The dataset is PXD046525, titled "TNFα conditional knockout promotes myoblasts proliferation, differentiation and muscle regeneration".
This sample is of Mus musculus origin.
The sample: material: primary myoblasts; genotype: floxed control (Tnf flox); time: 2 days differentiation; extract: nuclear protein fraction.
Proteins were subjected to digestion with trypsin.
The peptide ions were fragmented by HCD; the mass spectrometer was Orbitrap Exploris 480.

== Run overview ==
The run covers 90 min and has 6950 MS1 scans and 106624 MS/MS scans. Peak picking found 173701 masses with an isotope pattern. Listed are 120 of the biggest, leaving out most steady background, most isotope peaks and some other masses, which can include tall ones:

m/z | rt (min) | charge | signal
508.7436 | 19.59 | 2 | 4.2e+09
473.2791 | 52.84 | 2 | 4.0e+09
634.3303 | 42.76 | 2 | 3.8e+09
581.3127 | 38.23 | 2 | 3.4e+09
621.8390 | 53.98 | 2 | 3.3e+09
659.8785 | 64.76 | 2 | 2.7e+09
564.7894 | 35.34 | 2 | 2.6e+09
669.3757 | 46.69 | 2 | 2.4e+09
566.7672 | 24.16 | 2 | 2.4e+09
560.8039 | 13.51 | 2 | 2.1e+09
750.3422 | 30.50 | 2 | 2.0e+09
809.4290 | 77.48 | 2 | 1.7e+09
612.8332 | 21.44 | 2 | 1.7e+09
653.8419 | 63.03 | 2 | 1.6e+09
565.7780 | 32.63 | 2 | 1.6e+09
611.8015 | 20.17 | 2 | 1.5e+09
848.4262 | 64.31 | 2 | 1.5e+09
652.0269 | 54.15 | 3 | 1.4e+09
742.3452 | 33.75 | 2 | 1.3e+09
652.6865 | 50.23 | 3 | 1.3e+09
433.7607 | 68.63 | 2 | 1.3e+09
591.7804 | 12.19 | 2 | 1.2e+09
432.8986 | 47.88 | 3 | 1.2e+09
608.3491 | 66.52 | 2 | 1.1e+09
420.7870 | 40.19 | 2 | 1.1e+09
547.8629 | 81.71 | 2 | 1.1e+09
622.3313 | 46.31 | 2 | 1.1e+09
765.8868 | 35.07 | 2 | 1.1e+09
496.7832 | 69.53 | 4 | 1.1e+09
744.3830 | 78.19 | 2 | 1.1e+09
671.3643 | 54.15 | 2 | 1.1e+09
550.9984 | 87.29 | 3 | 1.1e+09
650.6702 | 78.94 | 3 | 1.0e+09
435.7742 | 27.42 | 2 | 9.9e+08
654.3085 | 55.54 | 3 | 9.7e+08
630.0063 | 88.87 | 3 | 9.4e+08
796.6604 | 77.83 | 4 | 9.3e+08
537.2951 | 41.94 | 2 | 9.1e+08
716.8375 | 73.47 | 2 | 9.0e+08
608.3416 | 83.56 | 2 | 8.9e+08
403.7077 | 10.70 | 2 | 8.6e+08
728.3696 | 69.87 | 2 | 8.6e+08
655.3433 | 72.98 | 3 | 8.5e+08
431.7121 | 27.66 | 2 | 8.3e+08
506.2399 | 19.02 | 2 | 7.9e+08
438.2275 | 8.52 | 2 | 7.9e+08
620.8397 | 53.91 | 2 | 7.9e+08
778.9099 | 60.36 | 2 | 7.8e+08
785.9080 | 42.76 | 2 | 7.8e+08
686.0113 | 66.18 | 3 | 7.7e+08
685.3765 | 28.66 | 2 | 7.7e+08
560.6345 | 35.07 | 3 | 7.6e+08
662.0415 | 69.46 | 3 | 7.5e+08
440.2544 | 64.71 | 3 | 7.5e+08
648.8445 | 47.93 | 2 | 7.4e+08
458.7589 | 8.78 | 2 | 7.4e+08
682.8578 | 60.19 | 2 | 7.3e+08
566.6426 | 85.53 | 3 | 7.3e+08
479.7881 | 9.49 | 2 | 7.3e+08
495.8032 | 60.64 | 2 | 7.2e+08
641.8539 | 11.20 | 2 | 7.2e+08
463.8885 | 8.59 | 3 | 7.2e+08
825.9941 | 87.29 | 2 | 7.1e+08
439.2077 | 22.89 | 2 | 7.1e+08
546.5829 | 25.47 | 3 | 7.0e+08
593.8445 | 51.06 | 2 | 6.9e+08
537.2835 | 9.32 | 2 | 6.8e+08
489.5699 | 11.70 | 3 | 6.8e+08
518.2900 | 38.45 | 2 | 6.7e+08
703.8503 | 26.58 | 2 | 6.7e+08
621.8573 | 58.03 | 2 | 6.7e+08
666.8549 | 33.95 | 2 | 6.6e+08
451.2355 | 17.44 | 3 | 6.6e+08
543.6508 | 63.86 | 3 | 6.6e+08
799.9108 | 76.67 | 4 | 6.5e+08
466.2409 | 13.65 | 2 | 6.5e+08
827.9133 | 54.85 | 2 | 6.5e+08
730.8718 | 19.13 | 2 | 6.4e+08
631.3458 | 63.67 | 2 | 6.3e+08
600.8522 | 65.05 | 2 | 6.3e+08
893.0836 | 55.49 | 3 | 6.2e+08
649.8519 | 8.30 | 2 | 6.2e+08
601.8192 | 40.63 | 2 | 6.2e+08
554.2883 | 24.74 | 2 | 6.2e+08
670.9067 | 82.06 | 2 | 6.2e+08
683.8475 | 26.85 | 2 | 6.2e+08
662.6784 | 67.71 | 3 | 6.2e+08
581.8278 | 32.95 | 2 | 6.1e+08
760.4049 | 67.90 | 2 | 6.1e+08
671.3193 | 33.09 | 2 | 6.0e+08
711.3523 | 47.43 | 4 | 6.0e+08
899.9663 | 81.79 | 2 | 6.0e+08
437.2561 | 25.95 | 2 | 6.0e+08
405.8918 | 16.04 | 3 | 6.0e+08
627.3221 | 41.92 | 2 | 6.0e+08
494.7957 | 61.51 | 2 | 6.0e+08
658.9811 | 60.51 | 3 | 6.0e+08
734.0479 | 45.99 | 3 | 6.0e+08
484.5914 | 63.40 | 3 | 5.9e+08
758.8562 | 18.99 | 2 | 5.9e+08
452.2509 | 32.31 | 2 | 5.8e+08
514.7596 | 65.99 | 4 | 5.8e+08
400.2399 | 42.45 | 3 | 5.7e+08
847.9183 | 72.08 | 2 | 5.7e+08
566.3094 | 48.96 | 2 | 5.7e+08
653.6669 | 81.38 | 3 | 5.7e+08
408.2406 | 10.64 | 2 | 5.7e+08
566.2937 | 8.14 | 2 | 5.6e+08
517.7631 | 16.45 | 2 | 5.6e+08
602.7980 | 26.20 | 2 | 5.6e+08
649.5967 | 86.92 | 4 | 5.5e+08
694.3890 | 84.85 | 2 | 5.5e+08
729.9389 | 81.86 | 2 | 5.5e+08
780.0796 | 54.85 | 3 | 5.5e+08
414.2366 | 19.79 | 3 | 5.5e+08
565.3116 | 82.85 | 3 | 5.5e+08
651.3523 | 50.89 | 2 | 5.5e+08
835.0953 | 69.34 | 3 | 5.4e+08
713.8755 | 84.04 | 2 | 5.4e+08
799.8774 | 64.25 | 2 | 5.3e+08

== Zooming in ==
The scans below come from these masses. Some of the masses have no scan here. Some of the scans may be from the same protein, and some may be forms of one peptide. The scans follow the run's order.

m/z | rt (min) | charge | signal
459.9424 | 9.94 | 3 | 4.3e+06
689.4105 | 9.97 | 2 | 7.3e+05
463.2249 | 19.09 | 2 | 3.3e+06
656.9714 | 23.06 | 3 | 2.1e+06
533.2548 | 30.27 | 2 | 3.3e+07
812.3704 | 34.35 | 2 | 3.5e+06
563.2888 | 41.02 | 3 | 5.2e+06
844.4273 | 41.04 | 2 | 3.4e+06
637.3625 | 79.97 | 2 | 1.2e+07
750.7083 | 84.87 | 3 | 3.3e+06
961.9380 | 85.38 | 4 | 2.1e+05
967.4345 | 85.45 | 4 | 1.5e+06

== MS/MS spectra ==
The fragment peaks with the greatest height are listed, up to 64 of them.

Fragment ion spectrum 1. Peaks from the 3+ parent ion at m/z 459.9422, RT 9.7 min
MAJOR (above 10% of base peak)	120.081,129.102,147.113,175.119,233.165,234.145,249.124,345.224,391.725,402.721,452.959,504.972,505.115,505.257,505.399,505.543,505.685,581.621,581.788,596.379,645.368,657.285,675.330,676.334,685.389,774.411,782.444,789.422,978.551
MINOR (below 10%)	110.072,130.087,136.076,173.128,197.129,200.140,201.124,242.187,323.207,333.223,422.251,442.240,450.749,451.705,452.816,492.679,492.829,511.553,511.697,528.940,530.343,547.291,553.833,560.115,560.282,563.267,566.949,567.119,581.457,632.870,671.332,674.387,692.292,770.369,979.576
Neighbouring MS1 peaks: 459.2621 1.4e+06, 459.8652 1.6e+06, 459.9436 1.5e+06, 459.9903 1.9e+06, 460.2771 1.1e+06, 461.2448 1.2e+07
Fragment matches: 147.113 y1 | 234.145 y2 | 685.389 y6 | 782.444 y7 | 391.725 y7++ | 553.833 y10++ | 632.870 y12++ | 422.251 y12+++ | 201.124 b2 | 596.379 b6 | 129.102 y1-H2O | 130.087 y1-NH3 | 173.128 a2
Putative IDs:
* LSAKPVPPKPESK (secure, 99%)
Protein: High mobility group nucleosome-binding domain-containing protein 3 (Hmgn3, Q9DCB1)

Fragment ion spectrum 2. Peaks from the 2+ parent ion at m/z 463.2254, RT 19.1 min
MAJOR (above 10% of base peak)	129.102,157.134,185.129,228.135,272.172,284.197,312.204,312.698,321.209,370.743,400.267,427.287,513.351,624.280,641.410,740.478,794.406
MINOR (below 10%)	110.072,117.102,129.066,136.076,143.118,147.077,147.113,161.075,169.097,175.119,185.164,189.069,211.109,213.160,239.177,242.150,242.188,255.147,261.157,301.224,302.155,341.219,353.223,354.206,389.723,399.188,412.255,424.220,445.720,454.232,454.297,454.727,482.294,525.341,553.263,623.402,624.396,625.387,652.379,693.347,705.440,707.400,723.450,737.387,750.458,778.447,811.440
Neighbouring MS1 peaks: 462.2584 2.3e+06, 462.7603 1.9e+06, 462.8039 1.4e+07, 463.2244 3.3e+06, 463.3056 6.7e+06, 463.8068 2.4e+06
Fragment matches: 147.113 y1 | 261.157 y2 | 424.220 y3 | 553.263 y4 | 737.387 y6 | 794.406 y7 | 189.069 b2 | 302.155 b3 | 129.102 y1-H2O | 161.075 a2 | 136.076 imm. Y
Putative IDs:
* MGIAEYNK (probable, 90%)
Protein: Isoleucine--tRNA ligase, cytoplasmic (Iars1, Q8BU30)
Probable second peptide in the scan: AIVQLKPR/2 at m/z 462.80, with 175.119 y1 | 185.129 b2 | 272.172 y2 | 284.197 b3 | 400.267 y3 | 412.255 b4 | 513.351 y4 | 525.341 b5 | 641.410 y5 | 740.478 y6

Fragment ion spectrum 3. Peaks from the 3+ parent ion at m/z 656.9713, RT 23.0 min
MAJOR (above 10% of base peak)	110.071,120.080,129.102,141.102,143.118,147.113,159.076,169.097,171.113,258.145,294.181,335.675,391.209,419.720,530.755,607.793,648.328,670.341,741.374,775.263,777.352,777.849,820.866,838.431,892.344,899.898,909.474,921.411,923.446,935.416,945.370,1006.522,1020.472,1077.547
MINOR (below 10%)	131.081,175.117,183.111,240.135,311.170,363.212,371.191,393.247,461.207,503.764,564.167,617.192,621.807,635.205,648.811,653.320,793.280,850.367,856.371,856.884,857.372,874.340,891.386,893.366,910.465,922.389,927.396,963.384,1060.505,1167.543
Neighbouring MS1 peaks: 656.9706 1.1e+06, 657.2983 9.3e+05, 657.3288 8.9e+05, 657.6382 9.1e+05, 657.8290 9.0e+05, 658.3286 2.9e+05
Fragment matches: 175.117 y1 | 670.341 y5 | 335.675 y5++ | 741.374 y6 | 371.191 y6++ | 838.431 y7 | 419.720 y7++ | 909.474 y8 | 1006.522 y9 | 503.764 y9++ | 1077.547 y10 | 777.352 y15++ | 820.866 y16++ | 899.898 y18++ | 935.416 y19++ | 171.113 b2 | 258.145 b3 | 892.344 b10 | 963.384 b11 | 653.320 y5-NH3 | 891.386 y18-NH3++ | 240.135 b3-H2O | 311.170 b4-H2O | 874.340 b10-H2O | 945.370 b11-H2O | 143.118 a2 | 131.081 AS-CO internal | 141.102 AP-CO internal | 159.076 AS internal | 169.097 AP internal | 110.071 imm. H | 120.080 imm. F | 777.849 y15++ M+1
Putative IDs:
* VASASGGSC(+57.02)DAPAPAPFNHR (secure, 99%)
Protein: Drebrin (Dbn1, Q9QXS6)

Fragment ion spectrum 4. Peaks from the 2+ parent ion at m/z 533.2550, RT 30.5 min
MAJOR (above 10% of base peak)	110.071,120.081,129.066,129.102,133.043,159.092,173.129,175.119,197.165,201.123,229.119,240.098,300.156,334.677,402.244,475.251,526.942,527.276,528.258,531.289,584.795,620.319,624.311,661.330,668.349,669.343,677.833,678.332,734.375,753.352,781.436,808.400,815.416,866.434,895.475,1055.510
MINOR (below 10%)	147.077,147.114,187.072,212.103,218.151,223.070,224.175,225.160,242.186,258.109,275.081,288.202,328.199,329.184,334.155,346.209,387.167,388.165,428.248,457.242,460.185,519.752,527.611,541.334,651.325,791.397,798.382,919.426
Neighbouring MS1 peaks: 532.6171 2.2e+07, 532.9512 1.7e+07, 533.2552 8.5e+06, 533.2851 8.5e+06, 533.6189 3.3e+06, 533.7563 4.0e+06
Fragment matches: 147.114 y1 | 218.151 y2 | 346.209 y3 | 475.251 y4 | 661.330 y5 | 808.400 y6 | 258.109 b2 | 129.102 y1-H2O | 201.123 y2-NH3 | 328.199 y3-H2O | 329.184 y3-NH3 | 457.242 y4-H2O | 919.426 y7-NH3 | 240.098 b2-H2O | 387.167 b3-H2O | 120.081 imm. F | 159.092 imm. W
Putative IDs:
* EQFWEQAK (secure, 99%)
Protein: Drebrin (Dbn1, Q9QXS6)

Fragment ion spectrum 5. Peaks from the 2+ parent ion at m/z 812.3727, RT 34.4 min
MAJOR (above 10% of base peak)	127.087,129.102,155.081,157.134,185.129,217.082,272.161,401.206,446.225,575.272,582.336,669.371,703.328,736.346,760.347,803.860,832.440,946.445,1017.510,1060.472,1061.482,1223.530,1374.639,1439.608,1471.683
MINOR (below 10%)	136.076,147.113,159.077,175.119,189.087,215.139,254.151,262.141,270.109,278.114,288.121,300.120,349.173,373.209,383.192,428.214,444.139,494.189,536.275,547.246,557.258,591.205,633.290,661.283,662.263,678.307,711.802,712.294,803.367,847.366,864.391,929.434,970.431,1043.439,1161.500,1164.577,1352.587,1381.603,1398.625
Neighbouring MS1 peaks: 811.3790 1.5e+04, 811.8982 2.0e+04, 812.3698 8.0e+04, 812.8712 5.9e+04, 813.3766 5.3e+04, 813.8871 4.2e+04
Fragment matches: 147.113 y1 | 262.141 y2 | 349.173 y3 | 446.225 y4 | 575.272 y5 | 703.328 y7 | 760.347 y8 | 946.445 y9 | 1060.472 y10 | 1223.530 y11 | 1352.587 y12 | 1439.608 y13 | 185.129 b2 | 272.161 b3 | 401.206 b4 | 678.307 b6 | 864.391 b7 | 129.102 y1-H2O | 428.214 y4-H2O | 557.258 y5-H2O | 1043.439 y10-NH3 | 711.802 y13-NH3++ | 254.151 b3-H2O | 383.192 b4-H2O | 661.283 b6-NH3 | 847.366 b7-NH3 | 1161.500 b11-NH3 | 157.134 a2 | 373.209 a4 | 803.367 parent-H2O++ | 803.860 parent-NH3++ | 159.077 AS internal | 189.087 SE-CO internal | 217.082 SE internal | 270.109 ASE-H2O internal | 278.114 YN internal | 288.121 ASE internal | 300.120 PSD internal | 494.189 SEYN internal | 136.076 imm. Y | 1061.482 y10 M+1
Putative IDs:
* LASEYNWGGAEPSDK (secure, 99%)
Protein: N-terminal kinase-like protein (Scyl1, Q9EQC5)

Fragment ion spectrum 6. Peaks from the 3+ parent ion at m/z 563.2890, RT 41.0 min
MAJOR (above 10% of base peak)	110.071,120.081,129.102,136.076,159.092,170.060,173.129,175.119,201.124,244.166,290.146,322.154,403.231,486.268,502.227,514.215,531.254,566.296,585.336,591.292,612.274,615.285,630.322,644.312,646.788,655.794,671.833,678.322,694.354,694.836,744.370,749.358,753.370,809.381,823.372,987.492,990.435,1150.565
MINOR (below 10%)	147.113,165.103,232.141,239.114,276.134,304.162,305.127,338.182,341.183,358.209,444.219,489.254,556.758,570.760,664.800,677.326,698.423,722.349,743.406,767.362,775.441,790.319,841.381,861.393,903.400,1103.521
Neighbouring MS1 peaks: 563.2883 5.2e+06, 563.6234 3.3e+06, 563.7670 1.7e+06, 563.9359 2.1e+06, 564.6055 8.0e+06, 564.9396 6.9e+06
Fragment matches: 147.113 y1 | 244.166 y2 | 358.209 y3 | 486.268 y5 | 585.336 y6 | 698.423 y7 | 987.492 y9 | 1150.565 y10 | 644.312 y11++ | 694.836 y12++ | 744.370 y13++ | 201.124 b2 | 861.393 b7 | 990.435 b8 | 1103.521 b9 | 129.102 y1-H2O | 341.183 y3-NH3 | 173.129 a2 | 239.114 TH internal | 338.182 VTH internal | 110.071 imm. H | 136.076 imm. Y
Putative IDs:
* SLVTHYC(+57.02)ELVGANPK (secure, 99%)
Protein: N-terminal kinase-like protein (Scyl1, Q9EQC5)

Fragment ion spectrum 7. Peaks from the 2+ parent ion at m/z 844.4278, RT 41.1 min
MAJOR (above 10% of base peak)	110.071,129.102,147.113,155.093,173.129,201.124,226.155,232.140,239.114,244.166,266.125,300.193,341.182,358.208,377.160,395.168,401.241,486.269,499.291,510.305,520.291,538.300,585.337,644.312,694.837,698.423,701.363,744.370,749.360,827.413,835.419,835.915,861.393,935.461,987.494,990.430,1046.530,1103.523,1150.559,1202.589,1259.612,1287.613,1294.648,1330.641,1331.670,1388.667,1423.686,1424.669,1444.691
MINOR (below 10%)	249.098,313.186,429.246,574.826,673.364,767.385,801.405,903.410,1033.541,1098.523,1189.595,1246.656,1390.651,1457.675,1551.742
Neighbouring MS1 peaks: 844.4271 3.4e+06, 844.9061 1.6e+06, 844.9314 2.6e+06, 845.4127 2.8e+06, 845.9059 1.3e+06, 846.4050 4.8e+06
The same neutral mass as scan 6, in a different charge state and at about the same time. The peaks in common include that scan's y5, y6, y7, y9, y10, y11++, y12++ and y13++.
Fragment matches: 147.113 y1 | 244.166 y2 | 358.208 y3 | 429.246 y4 | 486.269 y5 | 585.337 y6 | 698.423 y7 | 987.494 y9 | 1150.559 y10 | 1287.613 y11 | 644.312 y11++ | 1388.667 y12 | 694.837 y12++ | 744.370 y13++ | 201.124 b2 | 300.193 b3 | 401.241 b4 | 538.300 b5 | 701.363 b6 | 861.393 b7 | 990.430 b8 | 1103.523 b9 | 1202.589 b10 | 1259.612 b11 | 1330.641 b12 | 1444.691 b13 | 129.102 y1-H2O | 226.155 y2-H2O | 341.182 y3-NH3 | 520.291 b5-H2O | 173.129 a2 | 510.305 a5 | 673.364 a6 | 835.419 parent-H2O++ | 835.915 parent-NH3++ | 239.114 TH internal | 110.071 imm. H
Putative IDs:
* SLVTHYC(+57.02)ELVGANPK (secure, 99%)
Protein: N-terminal kinase-like protein (Scyl1, Q9EQC5)

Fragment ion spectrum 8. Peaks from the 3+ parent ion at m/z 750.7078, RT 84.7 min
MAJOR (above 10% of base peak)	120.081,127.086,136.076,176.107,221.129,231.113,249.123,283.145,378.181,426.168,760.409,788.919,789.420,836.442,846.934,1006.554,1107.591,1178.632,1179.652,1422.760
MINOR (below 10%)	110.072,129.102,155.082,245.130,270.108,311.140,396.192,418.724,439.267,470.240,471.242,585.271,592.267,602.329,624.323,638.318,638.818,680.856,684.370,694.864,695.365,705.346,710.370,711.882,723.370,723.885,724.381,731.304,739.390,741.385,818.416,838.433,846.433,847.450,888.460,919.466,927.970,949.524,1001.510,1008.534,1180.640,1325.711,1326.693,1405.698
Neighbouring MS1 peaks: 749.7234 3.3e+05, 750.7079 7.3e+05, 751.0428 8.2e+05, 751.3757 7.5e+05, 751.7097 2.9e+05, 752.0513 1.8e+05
Fragment matches: 439.267 y4 | 602.329 y5 | 739.390 y6 | 836.442 y7 | 418.724 y7++ | 949.524 y8 | 1006.554 y9 | 1107.591 y10 | 1178.632 y11 | 1325.711 y12 | 1422.760 y13 | 711.882 y13++ | 760.409 y14++ | 788.919 y15++ | 846.433 y16++ | 927.970 y17++ | 249.123 b2 | 396.192 b3 | 731.304 b6 | 231.113 b2-H2O | 378.181 b3-H2O | 221.129 a2 | 127.086 GP-CO internal | 155.082 GP internal | 245.130 PF internal | 270.108 DGP internal | 283.145 FY-CO internal | 311.140 FY internal | 426.168 FYD internal | 592.267 PHYGH internal | 705.346 PHYGHI internal | 110.072 imm. H | 120.081 imm. F | 136.076 imm. Y | 789.420 y15++ M+1 | 846.934 y16++ M+1
Putative IDs:
* FTFYDGPPFATGLPHYGHIL (secure, 99%)
Protein: Isoleucine--tRNA ligase, cytoplasmic (Iars1, Q8BU30)

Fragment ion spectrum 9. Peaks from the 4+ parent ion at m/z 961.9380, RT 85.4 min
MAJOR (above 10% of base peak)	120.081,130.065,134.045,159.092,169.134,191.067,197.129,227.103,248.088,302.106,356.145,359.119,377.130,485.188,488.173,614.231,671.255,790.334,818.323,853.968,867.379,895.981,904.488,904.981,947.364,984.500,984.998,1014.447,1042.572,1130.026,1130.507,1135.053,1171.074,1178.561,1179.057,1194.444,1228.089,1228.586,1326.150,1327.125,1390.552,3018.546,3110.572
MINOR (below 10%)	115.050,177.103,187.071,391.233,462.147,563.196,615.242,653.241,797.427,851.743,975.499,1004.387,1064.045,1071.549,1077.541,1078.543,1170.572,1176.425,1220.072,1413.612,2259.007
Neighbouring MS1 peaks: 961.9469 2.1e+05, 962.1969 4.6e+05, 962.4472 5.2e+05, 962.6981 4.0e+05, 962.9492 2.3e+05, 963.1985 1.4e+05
Fragment matches: 134.045 y1 | 191.067 y2 | 248.088 y3 | 377.130 y4 | 1194.444 y11 | 197.129 b2 | 391.233 b4 | 1042.572 b9 | 797.427 b14++ | 853.968 b15++ | 904.488 b16++ | 984.500 b17++ | 1077.541 b18++ | 1135.053 b19++ | 1170.572 b20++ | 1228.089 b21++ | 1326.150 b23++ | 359.119 y4-H2O | 1176.425 y11-H2O | 975.499 b17-H2O++ | 169.134 a2 | 115.050 GG internal | 187.071 DA internal | 227.103 PE internal | 356.145 PEE internal | 462.147 C(+57.02)WD internal | 485.188 PEEE internal | 563.196 TC(+57.02)WD internal | 614.231 PEEEE internal | 671.255 PEEEEG internal | 120.081 imm. F | 159.092 imm. W | 984.998 b17++ M+1 | 1171.074 b20++ M+1 | 1228.586 b21++ M+1
Putative IDs:
* VPPPVFYNKPPEIDITC(+57.02)WDADPVPEEEEGFEGGD (probable, 90%)
Protein: Drebrin (Dbn1, Q9QXS6)

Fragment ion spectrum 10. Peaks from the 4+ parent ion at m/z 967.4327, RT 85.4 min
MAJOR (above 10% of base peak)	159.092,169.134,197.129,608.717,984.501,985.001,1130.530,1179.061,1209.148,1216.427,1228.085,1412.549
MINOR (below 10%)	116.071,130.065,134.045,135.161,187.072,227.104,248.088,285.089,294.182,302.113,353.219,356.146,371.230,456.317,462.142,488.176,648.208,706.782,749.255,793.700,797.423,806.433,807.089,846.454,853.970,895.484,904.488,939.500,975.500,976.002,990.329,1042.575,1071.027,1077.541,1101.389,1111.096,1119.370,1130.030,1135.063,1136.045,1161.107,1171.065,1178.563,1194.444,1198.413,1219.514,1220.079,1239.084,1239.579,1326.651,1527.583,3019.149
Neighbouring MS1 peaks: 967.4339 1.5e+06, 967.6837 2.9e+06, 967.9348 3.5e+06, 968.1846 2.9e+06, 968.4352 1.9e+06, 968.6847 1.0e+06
Fragment matches: 134.045 y1 | 248.088 y3 | 990.329 y9 | 1119.370 y10 | 1216.427 y11 | 1412.549 y13 | 1527.583 y14 | 197.129 b2 | 294.182 b3 | 1042.575 b9 | 797.423 b14++ | 853.970 b15++ | 904.488 b16++ | 984.501 b17++ | 1077.541 b18++ | 1135.063 b19++ | 1228.085 b21++ | 1198.413 y11-H2O | 895.484 b16-H2O++ | 975.500 b17-H2O++ | 169.134 a2 | 187.072 DA internal | 227.104 PE internal | 302.113 WD internal | 356.146 PEE internal | 462.142 C(+57.02)WD internal | 488.176 WDAD internal | 159.092 imm. W | 976.002 b17-H2O++ M+1 | 985.001 b17++ M+1
Putative IDs:
* VPPPVFYNKPPEIDITC(+57.02)WDADPVPEEEEGFEGGD with a sodium ion in place of a proton (+21.982 Da) (unlocalised) (uncertain, 40%)
Protein: Drebrin (Dbn1, Q9QXS6), if the peptide is right

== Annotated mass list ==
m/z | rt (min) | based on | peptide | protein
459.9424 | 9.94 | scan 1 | LSAKPVPPKPESK | Hmgn3
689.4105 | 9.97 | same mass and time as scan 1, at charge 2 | LSAKPVPPKPESK | Hmgn3
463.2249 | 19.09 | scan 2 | MGIAEYNK | Iars1
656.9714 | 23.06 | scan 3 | VASASGGSC(+57.02)DAPAPAPFNHR | Dbn1
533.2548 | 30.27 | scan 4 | EQFWEQAK | Dbn1
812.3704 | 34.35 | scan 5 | LASEYNWGGAEPSDK | Scyl1
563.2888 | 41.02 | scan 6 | SLVTHYC(+57.02)ELVGANPK | Scyl1
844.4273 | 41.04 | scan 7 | SLVTHYC(+57.02)ELVGANPK | Scyl1
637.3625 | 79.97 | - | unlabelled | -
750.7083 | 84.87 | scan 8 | FTFYDGPPFATGLPHYGHIL | Iars1
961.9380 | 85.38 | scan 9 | VPPPVFYNKPPEIDITC(+57.02)WDADPVPEEEEGFEGGD | Dbn1
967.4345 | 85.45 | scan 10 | VPPPVFYNKPPEIDITC(+57.02)WDADPVPEEEEGFEGGD with a sodium ion in place of a proton (+21.982 Da) (unlocalised) (only a guess) | Dbn1, if the peptide is right

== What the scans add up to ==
- Scans 2 and 8: 2 peptides of Isoleucine--tRNA ligase, cytoplasmic (Iars1, Q8BU30). These scans cover residues 41-60 and 111-118 of its 1262 residues.
- Scans 3, 4 and 9: 3 peptides of Drebrin (Dbn1, Q9QXS6). These scans cover residues 178-185, 300-319 and 673-706 of its 706 residues. Scan 10 may belong here too.
- Scans 5, 6 and 7: 2 peptides of N-terminal kinase-like protein (Scyl1, Q9EQC5). These scans cover residues 235-249 and 717-731 of its 806 residues.